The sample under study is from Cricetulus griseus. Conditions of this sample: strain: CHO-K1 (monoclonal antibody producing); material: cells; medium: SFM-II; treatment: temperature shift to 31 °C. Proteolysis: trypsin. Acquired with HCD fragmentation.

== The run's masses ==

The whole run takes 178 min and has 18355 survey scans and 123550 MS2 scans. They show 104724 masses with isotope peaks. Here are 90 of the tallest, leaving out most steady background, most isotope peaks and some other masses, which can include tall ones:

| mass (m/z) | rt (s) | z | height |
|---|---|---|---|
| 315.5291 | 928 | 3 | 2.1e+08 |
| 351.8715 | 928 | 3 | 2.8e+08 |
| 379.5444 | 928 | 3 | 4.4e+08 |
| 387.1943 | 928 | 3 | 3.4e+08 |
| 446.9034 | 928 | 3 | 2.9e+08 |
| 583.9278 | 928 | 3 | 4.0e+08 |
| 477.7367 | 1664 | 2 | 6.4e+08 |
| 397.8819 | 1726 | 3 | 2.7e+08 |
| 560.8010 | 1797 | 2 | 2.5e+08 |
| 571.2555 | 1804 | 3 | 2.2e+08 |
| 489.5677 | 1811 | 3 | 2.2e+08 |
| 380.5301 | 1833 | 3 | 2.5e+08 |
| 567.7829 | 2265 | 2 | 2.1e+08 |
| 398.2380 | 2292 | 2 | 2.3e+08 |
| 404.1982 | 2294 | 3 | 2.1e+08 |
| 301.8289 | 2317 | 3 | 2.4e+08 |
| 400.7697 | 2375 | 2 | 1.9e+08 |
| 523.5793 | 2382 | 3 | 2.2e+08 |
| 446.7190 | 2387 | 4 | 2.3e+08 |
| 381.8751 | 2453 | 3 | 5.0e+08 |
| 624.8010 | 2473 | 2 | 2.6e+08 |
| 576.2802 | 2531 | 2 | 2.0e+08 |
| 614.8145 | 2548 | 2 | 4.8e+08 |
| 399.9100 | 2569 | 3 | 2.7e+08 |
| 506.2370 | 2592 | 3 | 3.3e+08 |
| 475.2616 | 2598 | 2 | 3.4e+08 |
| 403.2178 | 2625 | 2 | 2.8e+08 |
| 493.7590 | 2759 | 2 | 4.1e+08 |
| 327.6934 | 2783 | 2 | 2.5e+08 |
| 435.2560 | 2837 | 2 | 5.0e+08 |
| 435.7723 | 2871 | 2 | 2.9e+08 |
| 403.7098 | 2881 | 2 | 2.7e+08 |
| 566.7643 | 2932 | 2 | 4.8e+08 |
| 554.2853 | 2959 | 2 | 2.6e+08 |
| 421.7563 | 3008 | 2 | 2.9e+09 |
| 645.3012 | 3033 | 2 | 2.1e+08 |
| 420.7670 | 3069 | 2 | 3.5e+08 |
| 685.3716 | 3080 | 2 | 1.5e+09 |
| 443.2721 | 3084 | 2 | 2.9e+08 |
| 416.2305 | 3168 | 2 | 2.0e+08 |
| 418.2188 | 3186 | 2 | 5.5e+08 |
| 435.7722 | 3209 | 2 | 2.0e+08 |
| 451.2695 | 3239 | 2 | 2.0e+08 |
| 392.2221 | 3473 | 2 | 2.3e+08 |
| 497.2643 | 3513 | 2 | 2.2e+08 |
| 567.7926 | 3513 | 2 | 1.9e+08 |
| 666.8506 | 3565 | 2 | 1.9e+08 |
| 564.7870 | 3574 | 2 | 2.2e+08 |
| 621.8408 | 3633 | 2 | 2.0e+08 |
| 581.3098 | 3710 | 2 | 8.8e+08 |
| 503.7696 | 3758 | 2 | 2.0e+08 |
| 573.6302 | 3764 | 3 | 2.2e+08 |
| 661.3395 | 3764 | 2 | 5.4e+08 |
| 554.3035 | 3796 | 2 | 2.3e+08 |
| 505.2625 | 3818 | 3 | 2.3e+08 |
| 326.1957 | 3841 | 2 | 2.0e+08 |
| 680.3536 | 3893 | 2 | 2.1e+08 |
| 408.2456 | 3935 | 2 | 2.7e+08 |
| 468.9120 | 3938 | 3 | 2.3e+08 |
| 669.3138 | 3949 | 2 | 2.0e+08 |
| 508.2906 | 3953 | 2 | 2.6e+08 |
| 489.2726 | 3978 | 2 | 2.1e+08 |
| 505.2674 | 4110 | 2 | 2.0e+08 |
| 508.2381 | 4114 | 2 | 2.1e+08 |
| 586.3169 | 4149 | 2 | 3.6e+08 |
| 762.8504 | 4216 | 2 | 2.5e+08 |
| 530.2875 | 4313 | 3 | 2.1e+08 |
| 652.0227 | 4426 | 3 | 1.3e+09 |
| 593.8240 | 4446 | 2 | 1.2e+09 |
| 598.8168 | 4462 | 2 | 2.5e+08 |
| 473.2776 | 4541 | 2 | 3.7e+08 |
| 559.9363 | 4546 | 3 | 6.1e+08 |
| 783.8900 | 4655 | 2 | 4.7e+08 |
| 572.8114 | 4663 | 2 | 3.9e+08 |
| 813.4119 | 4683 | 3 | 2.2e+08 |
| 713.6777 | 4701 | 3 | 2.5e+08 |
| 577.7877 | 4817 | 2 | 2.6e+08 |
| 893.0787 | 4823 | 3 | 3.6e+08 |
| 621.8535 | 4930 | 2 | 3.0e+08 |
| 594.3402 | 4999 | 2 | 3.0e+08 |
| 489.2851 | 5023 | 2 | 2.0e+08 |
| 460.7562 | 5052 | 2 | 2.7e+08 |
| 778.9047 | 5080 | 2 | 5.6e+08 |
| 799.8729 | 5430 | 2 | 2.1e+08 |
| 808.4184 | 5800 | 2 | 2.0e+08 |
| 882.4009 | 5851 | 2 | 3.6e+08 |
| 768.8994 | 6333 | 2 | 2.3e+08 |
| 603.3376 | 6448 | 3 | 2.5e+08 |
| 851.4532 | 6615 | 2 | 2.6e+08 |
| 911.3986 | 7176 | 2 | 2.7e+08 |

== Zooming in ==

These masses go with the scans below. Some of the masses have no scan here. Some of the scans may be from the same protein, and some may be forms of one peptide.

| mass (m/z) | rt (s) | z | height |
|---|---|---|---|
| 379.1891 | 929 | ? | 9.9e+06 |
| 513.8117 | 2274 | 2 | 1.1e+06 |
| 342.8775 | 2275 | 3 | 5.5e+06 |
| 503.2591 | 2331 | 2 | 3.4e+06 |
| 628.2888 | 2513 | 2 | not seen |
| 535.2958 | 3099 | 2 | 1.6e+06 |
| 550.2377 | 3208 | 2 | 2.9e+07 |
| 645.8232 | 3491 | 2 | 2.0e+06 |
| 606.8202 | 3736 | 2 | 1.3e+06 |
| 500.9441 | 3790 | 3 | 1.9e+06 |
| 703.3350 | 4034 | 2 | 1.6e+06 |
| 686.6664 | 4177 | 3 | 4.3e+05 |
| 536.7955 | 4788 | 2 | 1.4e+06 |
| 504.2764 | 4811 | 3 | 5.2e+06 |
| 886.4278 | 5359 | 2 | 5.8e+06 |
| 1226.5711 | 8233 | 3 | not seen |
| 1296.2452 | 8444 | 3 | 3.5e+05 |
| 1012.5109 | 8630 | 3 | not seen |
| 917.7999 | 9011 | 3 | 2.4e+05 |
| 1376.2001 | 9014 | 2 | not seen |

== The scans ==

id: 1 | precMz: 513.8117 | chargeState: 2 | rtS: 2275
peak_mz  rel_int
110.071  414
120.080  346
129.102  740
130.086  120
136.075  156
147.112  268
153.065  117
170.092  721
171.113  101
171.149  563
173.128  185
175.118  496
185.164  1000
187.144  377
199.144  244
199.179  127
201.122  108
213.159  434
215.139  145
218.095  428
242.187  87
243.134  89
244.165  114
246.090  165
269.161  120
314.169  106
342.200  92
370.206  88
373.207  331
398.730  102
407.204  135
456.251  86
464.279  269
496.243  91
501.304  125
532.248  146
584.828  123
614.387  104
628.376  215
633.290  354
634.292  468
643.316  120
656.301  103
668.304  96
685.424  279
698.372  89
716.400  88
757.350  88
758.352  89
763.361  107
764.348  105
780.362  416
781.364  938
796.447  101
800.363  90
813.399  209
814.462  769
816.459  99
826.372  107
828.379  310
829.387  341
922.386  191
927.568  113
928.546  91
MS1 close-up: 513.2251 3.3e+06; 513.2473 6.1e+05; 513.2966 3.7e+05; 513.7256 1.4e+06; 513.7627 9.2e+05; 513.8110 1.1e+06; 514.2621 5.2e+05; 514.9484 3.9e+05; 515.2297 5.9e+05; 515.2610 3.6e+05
Candidate peptides:
* VLEALKPEK (confidence 99%)
Protein: Monofunctional C1-tetrahydrofolate synthase, mitochondrial (Mthfd1l, G3GU10)
Peaks accounted for:
129.10,y1-18
130.09,y1-17
147.11,y1
185.16,a2
213.16,b2
314.17,int(LEA)
342.20,b3
373.21,y3
398.73,y7-18^2
464.28,y8^2
501.30,y4
614.39,y5
685.42,y6
796.45,y7-18
814.46,y7

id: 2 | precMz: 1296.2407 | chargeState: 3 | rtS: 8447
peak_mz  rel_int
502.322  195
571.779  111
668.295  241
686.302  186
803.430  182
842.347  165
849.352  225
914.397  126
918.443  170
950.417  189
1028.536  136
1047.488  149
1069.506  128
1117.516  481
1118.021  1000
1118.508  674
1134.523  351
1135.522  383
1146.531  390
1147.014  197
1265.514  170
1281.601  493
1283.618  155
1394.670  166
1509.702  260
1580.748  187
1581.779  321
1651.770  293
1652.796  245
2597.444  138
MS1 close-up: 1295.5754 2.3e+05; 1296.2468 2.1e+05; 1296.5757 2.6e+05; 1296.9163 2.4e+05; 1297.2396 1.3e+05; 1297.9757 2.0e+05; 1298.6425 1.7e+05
Candidate peptides:
* EANEELYTWELSEGPPMEQAADLFSEDWDLELK as its M+2 isotope (confidence 50%)
* EANEELYTWELSEGPPMEQ(deam)AADLFSEDWDLELK as its M+1 isotope (confidence 40%)
Protein: Coordinator of PRMT5 and differentiation stimulator isoform X2 (Coprs, A0A8C2MT99)
Fragments explained for the leading candidate:
502.32,y4
668.30,b6-18
686.30,b6
803.43,y6
849.35,b7
918.44,y7
950.42,b8
1047.49,y8
1117.52,y19^2
1118.02,y19^2 13C
1134.52,y9
1135.52,y9 13C
1265.51,b10
1281.60,y10
1394.67,y11
1509.70,y12
1580.75,y13
1651.77,y14

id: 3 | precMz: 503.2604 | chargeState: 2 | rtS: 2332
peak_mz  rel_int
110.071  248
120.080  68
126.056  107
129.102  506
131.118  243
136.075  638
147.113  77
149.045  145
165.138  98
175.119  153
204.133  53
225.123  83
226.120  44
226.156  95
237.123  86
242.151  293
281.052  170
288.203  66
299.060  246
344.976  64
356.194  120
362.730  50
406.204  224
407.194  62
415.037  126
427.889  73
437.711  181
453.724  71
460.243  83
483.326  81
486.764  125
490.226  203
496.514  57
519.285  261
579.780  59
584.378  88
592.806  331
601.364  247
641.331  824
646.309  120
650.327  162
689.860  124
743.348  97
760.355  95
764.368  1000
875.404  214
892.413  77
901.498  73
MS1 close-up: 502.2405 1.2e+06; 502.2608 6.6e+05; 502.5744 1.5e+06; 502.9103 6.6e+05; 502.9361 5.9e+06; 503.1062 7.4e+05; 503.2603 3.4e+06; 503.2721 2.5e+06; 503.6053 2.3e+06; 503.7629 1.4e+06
Candidate peptides:
* IQNMISSGR (confidence 99%)
Protein: Monofunctional C1-tetrahydrofolate synthase, mitochondrial (Mthfd1l, G3GU10)
Peaks accounted for:
175.12,y1
225.12,b2-17
242.15,b2
356.19,b3
406.20,y4
437.71,y8-18^2
519.29,y5
650.33,y6
764.37,y7
875.40,y8-17
892.41,y8

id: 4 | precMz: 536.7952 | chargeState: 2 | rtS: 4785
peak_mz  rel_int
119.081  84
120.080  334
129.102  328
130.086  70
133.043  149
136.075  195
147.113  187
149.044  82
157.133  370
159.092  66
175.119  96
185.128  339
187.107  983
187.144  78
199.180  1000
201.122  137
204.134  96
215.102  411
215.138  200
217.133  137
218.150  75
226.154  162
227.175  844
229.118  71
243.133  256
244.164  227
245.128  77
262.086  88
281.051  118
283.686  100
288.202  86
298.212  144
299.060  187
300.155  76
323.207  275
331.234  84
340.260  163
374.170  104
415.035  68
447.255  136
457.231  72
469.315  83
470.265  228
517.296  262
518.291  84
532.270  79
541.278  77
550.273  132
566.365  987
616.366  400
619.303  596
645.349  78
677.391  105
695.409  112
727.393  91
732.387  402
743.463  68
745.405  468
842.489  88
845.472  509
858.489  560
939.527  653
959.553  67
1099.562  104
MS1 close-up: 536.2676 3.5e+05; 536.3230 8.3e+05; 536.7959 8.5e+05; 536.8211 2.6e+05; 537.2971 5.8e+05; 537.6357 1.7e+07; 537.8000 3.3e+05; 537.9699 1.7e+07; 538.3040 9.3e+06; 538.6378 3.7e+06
Candidate peptides:
* DVLEVGELAK (confidence 99%)
Protein: N-alpha-acetyltransferase 50 (I79_003540, G3H065)
Peaks accounted for:
129.10,y1-18
130.09,y1-17
147.11,y1
187.11,a2
201.12,y2-17
215.10,b2
218.15,y2
300.16,int(GEL)
331.23,y3
457.23,b4
517.30,y5
616.37,y6
727.39,y7-18
745.41,y7
858.49,y8

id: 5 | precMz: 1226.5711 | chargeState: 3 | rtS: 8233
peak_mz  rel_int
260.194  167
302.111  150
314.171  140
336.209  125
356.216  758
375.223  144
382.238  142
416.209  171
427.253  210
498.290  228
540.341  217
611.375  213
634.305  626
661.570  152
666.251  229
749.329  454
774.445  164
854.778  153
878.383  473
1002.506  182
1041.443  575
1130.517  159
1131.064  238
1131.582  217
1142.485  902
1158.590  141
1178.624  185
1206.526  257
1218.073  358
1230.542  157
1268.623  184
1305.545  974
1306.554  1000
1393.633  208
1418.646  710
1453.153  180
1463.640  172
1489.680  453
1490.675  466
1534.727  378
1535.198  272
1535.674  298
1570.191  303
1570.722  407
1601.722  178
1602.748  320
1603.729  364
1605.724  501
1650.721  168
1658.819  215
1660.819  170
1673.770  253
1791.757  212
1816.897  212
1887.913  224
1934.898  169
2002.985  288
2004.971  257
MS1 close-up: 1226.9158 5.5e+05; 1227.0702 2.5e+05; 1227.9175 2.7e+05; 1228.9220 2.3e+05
Candidate peptides:
* LELLAAYEEVIREESAADWALYTYEDGSDDLK (confidence 90%)
Protein: Drebrin (Dbn1, A0A8C2MUJ7)
Peaks accounted for:
260.19,y2
302.11,int(DW)
356.22,b3
375.22,y3
427.25,int(ELLA)
540.34,b5
611.38,b6
634.31,y6
749.33,y7
774.45,b7
878.38,y8
1041.44,y9
1131.58,b10
1142.49,y10
1268.62,b22^2
1305.55,y11
1306.55,y11 13C
1418.65,y12
1489.68,y13
1490.68,y13 13C
1816.90,b16
2002.99,b18

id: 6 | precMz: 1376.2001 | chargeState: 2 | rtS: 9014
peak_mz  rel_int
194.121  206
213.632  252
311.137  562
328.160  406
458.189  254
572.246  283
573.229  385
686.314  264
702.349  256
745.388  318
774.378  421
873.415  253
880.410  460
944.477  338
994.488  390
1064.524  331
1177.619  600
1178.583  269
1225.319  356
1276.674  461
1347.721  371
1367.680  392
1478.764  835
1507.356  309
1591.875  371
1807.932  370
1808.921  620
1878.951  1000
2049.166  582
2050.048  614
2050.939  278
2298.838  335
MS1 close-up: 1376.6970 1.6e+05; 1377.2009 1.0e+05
Candidate peptides:
* QAQFDIAVASEIMAVLALTDSLADMK (confidence 90%)
Protein: Monofunctional C1-tetrahydrofolate synthase, mitochondrial (Mthfd1l, G3GU10)
Peaks accounted for:
311.14,b3-17
328.16,b3
572.25,b5-18
573.23,b5-17
686.31,b6-17
774.38,b7
880.41,y8
944.48,b9
1064.52,y10
1177.62,y11
1276.67,y12
1347.72,y13
1367.68,precursor-17^2
1478.76,y14
1591.88,y15
1807.93,y17
1808.92,y17 13C
1878.95,y18

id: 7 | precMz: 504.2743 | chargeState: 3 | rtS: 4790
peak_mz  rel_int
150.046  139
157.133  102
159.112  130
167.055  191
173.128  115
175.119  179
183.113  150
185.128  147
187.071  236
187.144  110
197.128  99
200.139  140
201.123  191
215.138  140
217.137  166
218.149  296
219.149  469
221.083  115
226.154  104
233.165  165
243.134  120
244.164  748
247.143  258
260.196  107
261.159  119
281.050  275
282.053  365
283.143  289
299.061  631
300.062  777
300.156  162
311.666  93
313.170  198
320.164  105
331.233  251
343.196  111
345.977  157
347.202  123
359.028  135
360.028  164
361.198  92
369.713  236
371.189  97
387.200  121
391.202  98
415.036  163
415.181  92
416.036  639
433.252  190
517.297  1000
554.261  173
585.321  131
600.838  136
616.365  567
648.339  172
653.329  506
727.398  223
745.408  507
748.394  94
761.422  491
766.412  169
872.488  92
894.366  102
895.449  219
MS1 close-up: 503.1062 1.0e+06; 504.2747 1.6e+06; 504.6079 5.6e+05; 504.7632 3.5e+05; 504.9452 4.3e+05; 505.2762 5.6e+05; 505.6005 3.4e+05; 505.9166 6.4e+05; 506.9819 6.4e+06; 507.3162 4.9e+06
Compared with scan 4, this peptide measures about 438.23 Da heavier. Shared peaks include that scan's y2, y3, y5, y6 and y7. Moved by the same mass: that scan's b2 to 653.33 (b5 here), b4 to 895.45 (b7 here).
Candidate peptides:
* FYKDVLEVGELAK (confidence 99%)
Protein: N-alpha-acetyltransferase 50 (I79_003540, G3H065)
Peaks accounted for:
200.14,y2-18
201.12,y2-17
218.15,y2
283.14,a2
300.16,int(GEL)
331.23,y3
343.20,int(KDV)
371.19,int(GELA)
415.18,int(EVGE)
517.30,y5
554.26,b4
600.84,y11^2
616.37,y6
653.33,b5
727.40,y7-18
745.41,y7
748.39,b6-18
766.41,b6
895.45,b7

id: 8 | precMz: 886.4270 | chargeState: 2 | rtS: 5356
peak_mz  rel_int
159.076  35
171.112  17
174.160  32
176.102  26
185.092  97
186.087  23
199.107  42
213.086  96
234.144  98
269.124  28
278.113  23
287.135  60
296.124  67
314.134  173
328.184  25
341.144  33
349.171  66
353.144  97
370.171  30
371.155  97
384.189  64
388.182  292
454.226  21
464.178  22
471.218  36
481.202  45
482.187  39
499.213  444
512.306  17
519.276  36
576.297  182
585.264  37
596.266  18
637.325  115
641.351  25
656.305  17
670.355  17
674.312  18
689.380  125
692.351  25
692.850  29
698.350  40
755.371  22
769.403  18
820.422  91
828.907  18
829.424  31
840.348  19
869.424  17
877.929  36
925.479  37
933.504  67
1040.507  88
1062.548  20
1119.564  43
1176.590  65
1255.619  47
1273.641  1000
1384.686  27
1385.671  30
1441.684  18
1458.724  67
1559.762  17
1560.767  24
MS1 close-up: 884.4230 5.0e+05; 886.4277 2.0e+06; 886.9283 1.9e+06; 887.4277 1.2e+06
Candidate peptides:
* DPTGQPGGELMLGGIDSK (confidence 99%)
Protein: Cathepsin D (Ctsd, G3I4W7)
Peaks accounted for:
159.08,int(TG)
171.11,int(LG)
185.09,a2
186.09,int(GQ)
199.11,int(PT)
213.09,b2
234.14,y2
269.12,int(TGQ-18)
287.14,int(TGQ)
296.12,b3-18
314.13,b3
341.14,int(PGGE)
349.17,y3
353.14,b4-18
371.16,b4
384.19,int(PTGQ)
454.23,int(PGGEL)
471.22,a5
481.20,b5-18
482.19,b5-17
499.21,b5
519.28,y5
576.30,y6
585.26,int(PGGELM)
596.27,b6
637.33,y13^2
689.38,y7
692.35,y14-18^2
692.85,y14-18^2 13C
820.42,y8
828.91,y17^2
933.50,y9
1062.55,y10
1119.56,y11
1176.59,y12
1273.64,y13
1441.68,y15-17
1458.72,y15
1559.76,y16
1560.77,y16 13C

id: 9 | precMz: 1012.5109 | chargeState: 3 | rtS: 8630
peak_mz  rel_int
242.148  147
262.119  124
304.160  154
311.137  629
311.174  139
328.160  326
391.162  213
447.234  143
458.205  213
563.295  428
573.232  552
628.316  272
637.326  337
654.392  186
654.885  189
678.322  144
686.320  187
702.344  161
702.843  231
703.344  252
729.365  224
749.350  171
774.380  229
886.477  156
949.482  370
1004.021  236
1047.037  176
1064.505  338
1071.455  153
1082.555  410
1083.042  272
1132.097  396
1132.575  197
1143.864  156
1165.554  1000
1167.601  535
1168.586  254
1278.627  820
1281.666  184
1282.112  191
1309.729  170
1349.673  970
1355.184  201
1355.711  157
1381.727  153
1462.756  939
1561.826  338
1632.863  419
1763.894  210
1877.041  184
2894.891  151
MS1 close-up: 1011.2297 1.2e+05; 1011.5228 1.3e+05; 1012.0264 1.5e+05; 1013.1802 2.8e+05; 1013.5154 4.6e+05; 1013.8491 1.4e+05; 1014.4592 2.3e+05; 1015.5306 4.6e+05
Candidate peptides:
* (pyro)-QAQFDIAVASEIM(ox)AVLALTDSLADMKER (confidence 90%)
Protein: Monofunctional C1-tetrahydrofolate synthase, mitochondrial (Mthfd1l, G3GU10)
Peaks accounted for:
242.15,int(AVA)
304.16,y2
311.14,b3
391.16,int(QFD)
458.21,b4
563.30,y4
573.23,b5
678.32,y5
686.32,b6
749.35,y6
949.48,y8
1064.51,y9
1165.55,y10
1278.63,y11
1349.67,y12
1462.76,y13
1561.83,y14
1632.86,y15

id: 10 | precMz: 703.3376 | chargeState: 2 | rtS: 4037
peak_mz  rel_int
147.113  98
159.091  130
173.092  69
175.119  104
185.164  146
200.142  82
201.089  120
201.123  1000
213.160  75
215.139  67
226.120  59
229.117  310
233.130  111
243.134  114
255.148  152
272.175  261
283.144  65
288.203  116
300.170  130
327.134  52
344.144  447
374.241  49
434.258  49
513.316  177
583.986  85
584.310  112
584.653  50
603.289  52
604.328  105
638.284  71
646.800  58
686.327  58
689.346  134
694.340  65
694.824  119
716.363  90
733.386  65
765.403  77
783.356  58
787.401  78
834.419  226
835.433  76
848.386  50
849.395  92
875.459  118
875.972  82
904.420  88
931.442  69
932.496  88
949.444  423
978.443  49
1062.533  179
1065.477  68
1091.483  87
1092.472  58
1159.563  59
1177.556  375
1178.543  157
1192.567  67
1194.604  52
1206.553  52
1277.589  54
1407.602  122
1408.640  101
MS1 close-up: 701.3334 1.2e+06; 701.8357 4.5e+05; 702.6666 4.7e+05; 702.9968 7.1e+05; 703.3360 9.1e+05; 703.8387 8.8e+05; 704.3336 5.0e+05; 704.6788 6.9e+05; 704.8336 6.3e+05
Candidate peptides:
* DIDLDTETEQVK (confidence 99%)
Protein: Monofunctional C1-tetrahydrofolate synthase, mitochondrial (Mthfd1l, G3GU10)
Peaks accounted for:
147.11,y1
201.12,a2
229.12,b2
344.14,b3
374.24,y3
604.33,y5
694.34,precursor-18^2
694.82,precursor-17^2
834.42,y7
931.44,y8-18
949.44,y8
1062.53,y9
1177.56,y10

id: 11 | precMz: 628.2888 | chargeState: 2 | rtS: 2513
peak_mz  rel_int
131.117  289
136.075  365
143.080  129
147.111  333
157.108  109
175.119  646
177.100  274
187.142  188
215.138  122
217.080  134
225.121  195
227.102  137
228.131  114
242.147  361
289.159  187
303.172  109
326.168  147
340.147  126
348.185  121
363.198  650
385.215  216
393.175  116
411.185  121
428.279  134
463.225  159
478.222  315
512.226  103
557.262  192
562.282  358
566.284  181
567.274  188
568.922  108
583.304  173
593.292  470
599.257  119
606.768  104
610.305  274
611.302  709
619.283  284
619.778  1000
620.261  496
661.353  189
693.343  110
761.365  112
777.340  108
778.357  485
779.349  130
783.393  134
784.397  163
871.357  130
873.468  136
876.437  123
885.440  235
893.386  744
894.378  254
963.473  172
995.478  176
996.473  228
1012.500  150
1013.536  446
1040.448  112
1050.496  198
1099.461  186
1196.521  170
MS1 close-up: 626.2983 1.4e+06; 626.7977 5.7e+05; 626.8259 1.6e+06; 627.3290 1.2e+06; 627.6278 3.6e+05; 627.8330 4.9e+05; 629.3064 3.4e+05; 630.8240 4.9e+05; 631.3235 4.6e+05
Candidate peptides:
* RVEFMDDTSR (confidence 98%)
Protein: Small ribosomal subunit protein eS28 (Rps28, G3I5R2)
Peaks accounted for:
157.11,y1-18
175.12,y1
363.20,y3
385.22,b3
478.22,y4
619.28,precursor-18^2
619.78,precursor-17^2
778.36,b6
871.36,y7
893.39,b7
1099.46,y9

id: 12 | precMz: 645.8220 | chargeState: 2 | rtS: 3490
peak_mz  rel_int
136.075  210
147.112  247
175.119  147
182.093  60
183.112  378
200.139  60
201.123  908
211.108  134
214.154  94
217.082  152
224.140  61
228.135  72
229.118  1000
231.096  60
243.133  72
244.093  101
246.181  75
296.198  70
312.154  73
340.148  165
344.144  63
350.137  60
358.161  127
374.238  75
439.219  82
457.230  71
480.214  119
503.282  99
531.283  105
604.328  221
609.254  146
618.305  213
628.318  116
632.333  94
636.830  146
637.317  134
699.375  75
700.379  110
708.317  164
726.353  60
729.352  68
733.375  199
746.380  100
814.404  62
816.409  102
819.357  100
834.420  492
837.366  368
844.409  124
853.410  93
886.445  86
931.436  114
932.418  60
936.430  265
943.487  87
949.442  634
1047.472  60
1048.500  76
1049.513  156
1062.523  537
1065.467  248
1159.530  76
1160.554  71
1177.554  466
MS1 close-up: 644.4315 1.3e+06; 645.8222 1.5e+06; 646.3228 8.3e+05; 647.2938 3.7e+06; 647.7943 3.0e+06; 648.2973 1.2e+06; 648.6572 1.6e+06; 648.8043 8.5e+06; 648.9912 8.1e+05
Compared with scan 10, this peptide measures about 115.03 Da lighter. The peaks in common include scan 10's y1, y3, y5, y7, y8, y9 and y10. Moved by the same mass: scan 10's b3 to 229.12 (b2 here).
Candidate peptides:
* IDLDTETEQVK (confidence 99%)
Protein: Monofunctional C1-tetrahydrofolate synthase, mitochondrial (Mthfd1l, G3GU10)
Peaks accounted for:
147.11,y1
200.14,int(QV-28)
201.12,a2
211.11,b2-18
217.08,int(DT)
228.14,int(QV)
229.12,b2
231.10,int(TE)
246.18,y2
344.14,int(DLD)
374.24,y3
439.22,b4-18
457.23,b4
503.28,y4
604.33,y5
637.32,precursor-17^2
733.38,y6
816.41,y7-18
834.42,y7
931.44,y8-18
932.42,y8-17
949.44,y8
1062.52,y9
1159.53,y10-18
1177.55,y10

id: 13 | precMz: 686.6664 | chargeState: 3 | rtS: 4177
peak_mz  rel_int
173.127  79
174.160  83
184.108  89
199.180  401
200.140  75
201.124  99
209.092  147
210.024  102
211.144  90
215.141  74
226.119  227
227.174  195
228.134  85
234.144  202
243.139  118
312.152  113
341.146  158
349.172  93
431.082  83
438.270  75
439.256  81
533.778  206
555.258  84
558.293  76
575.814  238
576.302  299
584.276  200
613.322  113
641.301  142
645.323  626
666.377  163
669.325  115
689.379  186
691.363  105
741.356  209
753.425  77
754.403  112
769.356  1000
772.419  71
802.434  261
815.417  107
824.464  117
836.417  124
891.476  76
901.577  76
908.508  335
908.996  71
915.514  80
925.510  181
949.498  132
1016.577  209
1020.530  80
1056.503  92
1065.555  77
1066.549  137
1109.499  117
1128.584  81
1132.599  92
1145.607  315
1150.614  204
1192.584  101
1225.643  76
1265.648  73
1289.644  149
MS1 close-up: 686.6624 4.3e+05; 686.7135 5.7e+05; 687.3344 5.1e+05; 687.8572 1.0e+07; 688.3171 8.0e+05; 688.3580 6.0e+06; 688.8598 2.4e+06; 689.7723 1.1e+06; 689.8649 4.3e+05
Relative to scan 8, this peptide measures about 286.14 Da heavier. Recurring here: scan 8's y2, y3, y6 and y7.
Candidate peptides:
* NRDPTGQPGGELM(ox)LGGIDSK (confidence 99%)
Protein: Cathepsin D (Ctsd, G3I4W7)
Peaks accounted for:
228.13,int(LGG)
234.14,y2
312.15,b6-18^2
341.15,int(PGGE)
349.17,y3
555.26,b11^2
558.29,y6-18
576.30,y6
584.28,b5
613.32,y13-64^2
641.30,b6
645.32,y13^2
689.38,y7
769.36,b7
772.42,y8-64
836.42,y8
949.50,y9
1109.50,b11
1128.58,y12-64
1192.58,y12
1225.64,y13-64
1289.64,y13

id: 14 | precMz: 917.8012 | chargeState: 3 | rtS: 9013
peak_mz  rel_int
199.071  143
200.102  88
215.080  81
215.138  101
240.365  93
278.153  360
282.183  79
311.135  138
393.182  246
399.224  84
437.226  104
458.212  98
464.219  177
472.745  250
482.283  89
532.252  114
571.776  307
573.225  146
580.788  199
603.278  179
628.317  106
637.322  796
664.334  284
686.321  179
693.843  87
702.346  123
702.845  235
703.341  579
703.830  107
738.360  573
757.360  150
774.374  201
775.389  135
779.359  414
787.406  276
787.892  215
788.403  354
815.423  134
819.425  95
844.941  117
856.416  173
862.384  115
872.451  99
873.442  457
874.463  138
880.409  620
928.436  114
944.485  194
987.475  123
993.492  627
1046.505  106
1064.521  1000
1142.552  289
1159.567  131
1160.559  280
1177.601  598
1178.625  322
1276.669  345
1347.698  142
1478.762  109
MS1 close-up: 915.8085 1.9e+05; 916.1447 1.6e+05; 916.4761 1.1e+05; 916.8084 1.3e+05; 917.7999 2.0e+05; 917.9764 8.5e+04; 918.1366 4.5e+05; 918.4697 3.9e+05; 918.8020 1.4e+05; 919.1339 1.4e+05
The same neutral mass as scan 6, in a different charge state and at about the same time. Recurring here: that scan's b7, b9, y8, y10, y11, y12, y13 and y14.
Candidate peptides:
* QAQFDIAVASEIMAVLALTDSLADMK (confidence 99%)
Protein: Monofunctional C1-tetrahydrofolate synthase, mitochondrial (Mthfd1l, G3GU10)
Peaks accounted for:
200.10,b2
215.14,int(LT)
278.15,y2
311.14,b3-17
393.18,y3
399.22,int(DIAV)
458.21,b4-17
464.22,y4
573.23,b5-17
580.79,y11-17^2
664.33,y6
686.32,b6-17
703.34,b6
757.36,b7-17
774.37,b7
779.36,y7
787.41,y15-18^2
856.42,b8-17
862.38,y8-18
873.44,b8
880.41,y8
944.49,b9
993.49,y9
1046.51,y10-18
1064.52,y10
1142.55,b11-18
1160.56,b11
1177.60,y11
1276.67,y12
1347.70,y13
1478.76,y14

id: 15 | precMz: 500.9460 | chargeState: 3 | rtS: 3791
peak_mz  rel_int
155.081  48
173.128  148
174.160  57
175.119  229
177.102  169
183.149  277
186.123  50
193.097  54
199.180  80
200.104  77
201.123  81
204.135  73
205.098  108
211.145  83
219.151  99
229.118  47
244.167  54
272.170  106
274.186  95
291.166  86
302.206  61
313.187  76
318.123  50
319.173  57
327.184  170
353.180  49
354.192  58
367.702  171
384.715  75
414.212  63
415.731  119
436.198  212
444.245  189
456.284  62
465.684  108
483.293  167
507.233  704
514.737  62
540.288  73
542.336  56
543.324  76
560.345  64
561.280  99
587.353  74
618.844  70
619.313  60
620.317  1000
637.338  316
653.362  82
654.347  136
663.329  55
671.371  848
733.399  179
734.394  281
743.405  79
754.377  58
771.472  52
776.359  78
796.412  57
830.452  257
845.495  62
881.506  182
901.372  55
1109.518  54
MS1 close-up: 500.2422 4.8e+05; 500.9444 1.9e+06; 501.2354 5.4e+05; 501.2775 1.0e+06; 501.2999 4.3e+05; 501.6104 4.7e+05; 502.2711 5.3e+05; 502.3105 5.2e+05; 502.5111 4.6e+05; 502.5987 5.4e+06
Candidate peptides:
* KVDLSQPLIATC(cam)R (confidence 99%)
Protein: Thiosulfate sulfurtransferase (TST, P46635)
Peaks accounted for:
173.13,int(LS-28)
175.12,y1
201.12,int(LS)
211.15,b2-17
229.12,int(DL)
318.12,y2-17
327.18,b6-18^2
384.72,b7^2
415.73,y7^2
436.20,y3
456.28,b4
507.23,y4
620.32,y5
637.34,y11^2
653.36,b6-18
654.35,b6-17
671.37,b6
733.40,y6
830.45,y7
881.51,b8

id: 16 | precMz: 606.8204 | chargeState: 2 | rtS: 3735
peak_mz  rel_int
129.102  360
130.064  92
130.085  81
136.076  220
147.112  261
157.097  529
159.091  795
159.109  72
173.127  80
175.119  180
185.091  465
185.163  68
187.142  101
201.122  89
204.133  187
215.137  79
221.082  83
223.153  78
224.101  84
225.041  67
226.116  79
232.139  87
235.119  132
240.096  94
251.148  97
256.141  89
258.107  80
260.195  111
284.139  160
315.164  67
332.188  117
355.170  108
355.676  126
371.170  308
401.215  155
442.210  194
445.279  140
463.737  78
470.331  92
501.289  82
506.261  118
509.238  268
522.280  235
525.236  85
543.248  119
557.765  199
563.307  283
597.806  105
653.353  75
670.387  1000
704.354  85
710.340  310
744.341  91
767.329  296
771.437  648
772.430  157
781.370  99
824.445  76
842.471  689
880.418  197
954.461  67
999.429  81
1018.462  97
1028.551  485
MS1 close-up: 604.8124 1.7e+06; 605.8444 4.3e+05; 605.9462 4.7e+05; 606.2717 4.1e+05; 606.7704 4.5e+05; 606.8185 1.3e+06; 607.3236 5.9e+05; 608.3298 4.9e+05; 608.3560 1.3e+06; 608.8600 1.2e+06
Candidate peptides:
* SPWATPQLQGK (confidence 99%)
Protein: Monofunctional C1-tetrahydrofolate synthase, mitochondrial (Mthfd1l, G3GU10)
Peaks accounted for:
129.10,y1-18
130.09,y1-17
147.11,y1
157.10,a2
159.09,immonium W
185.09,b2
204.13,y2
226.12,int(PQ)
284.14,int(PW)
315.16,y3-17
332.19,y3
371.17,b3
442.21,b4
445.28,y4
506.26,y9-17^2
525.24,b5-18
543.25,b5
563.31,y10^2
597.81,precursor-18^2
653.35,y6-17
670.39,y6
771.44,y7
842.47,y8
1028.55,y9

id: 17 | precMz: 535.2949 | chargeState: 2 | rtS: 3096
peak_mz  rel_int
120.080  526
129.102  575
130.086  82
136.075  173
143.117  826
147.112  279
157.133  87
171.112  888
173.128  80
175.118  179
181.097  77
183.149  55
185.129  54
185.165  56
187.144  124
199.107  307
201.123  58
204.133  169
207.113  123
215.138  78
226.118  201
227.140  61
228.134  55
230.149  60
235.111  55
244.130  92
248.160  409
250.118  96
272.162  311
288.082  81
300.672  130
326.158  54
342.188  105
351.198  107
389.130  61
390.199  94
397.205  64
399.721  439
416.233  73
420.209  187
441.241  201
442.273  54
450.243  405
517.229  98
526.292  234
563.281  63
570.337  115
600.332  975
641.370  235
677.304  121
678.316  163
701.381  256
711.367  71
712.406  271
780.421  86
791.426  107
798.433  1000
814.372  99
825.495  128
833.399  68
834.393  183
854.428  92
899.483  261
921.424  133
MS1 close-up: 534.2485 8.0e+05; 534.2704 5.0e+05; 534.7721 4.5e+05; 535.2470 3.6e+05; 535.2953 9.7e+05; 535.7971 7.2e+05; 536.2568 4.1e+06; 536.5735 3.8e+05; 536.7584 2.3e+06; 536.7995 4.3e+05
Candidate peptides:
* GITPTPLGEGK (confidence 99%)
Protein: Monofunctional C1-tetrahydrofolate synthase, mitochondrial (Mthfd1l, G3GU10)
Peaks accounted for:
129.10,y1-18
130.09,y1-17
143.12,a2
147.11,y1
171.11,b2
181.10,int(TP-18)
187.14,int(IT-28)
199.11,int(TP)
204.13,y2
215.14,int(IT)
272.16,b3
300.67,y6^2
342.19,y7-18^2
351.20,y7^2
390.20,y4
397.21,int(TPTP)
399.72,y8^2
441.24,y9-18^2
450.24,y9^2
526.29,precursor-18^2
600.33,y6
701.38,y7
780.42,y8-18
798.43,y8
899.48,y9

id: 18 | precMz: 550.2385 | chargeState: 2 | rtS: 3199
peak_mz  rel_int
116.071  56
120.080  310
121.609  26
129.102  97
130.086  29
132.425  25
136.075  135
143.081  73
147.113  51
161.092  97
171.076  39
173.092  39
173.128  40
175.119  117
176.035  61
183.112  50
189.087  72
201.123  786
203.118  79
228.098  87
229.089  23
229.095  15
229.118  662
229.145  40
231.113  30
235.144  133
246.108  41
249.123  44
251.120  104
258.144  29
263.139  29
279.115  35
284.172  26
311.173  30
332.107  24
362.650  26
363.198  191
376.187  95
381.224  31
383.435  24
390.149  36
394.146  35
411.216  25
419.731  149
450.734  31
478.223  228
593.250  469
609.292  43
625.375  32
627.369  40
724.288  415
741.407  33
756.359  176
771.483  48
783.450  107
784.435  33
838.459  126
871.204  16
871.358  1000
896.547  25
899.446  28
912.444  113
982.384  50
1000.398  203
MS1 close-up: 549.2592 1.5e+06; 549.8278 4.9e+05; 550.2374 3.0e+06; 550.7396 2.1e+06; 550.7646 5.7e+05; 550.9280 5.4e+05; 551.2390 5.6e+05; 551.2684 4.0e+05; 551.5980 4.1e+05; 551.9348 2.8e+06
Against scan 11, this peptide measures about 156.10 Da lighter. Recurring here: that scan's y1, y3, y4 and y7. Shifted by that mass: scan 11's b3 to 229.12 (b2 here).
Candidate peptides:
* VEFMDDTSR (confidence 99%)
Protein: Small ribosomal subunit protein eS28 (Rps28, G3I5R2)
Peaks accounted for:
120.08,immonium F
161.09,int(TS-28)
171.08,int(TS-18)
175.12,y1
189.09,int(TS)
201.12,a2
229.12,b2
251.12,int(FM-28)
279.12,int(FM)
332.11,int(DDT)
362.65,y6^2
363.20,y3
376.19,b3
478.22,y4
593.25,y5
724.29,y6
871.36,y7
982.38,y8-18
1000.40,y8

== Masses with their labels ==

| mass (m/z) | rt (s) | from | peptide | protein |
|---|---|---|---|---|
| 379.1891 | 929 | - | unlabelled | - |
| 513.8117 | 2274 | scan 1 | VLEALKPEK | Mthfd1l |
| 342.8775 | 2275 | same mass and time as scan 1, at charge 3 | VLEALKPEK | Mthfd1l |
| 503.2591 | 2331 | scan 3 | IQNMISSGR | Mthfd1l |
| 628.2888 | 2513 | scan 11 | RVEFMDDTSR | Rps28 |
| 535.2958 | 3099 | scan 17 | GITPTPLGEGK | Mthfd1l |
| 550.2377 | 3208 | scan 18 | VEFMDDTSR | Rps28 |
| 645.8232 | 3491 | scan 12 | IDLDTETEQVK | Mthfd1l |
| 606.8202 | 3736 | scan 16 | SPWATPQLQGK | Mthfd1l |
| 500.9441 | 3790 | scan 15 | KVDLSQPLIATC(cam)R | TST |
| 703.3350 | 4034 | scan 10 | DIDLDTETEQVK | Mthfd1l |
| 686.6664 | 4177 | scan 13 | NRDPTGQPGGELM(ox)LGGIDSK | Ctsd |
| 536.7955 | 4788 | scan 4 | DVLEVGELAK | N-alpha-acetyltransferase 50 (G3H065) |
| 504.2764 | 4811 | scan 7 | FYKDVLEVGELAK | N-alpha-acetyltransferase 50 (G3H065) |
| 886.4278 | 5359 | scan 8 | DPTGQPGGELMLGGIDSK | Ctsd |
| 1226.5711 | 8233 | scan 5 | LELLAAYEEVIREESAADWALYTYEDGSDDLK | Dbn1 |
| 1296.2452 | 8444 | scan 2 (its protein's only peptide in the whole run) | EANEELYTWELSEGPPMEQAADLFSEDWDLELK as its M+2 isotope (uncertain) | Coprs (rests on one peptide) |
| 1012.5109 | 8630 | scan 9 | (pyro)-QAQFDIAVASEIM(ox)AVLALTDSLADMKER | Mthfd1l |
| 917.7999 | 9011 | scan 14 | QAQFDIAVASEIMAVLALTDSLADMK | Mthfd1l |
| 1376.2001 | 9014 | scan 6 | QAQFDIAVASEIMAVLALTDSLADMK | Mthfd1l |

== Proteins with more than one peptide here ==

- Scans 1, 3, 6, 9, 10, 12, 14, 16 and 17: 8 peptides of Monofunctional C1-tetrahydrofolate synthase, mitochondrial (Mthfd1l, G3GU10). These scans cover residues 166-174, 247-257, 324-332, 416-426, 598-625 and 961-972 of its 975 residues.
- Scans 4 and 7: 2 peptides of N-alpha-acetyltransferase 50 (I79_003540, G3H065). These scans cover residues 122-134 of its 216 residues.
- Scans 8 and 13: 2 peptides of Cathepsin D (Ctsd, G3I4W7). These scans cover residues 230-249 of its 408 residues.
- Scans 11 and 18: 2 peptides of Small ribosomal subunit protein eS28 (Rps28, G3I5R2). These scans cover residues 31-40 of its 69 residues.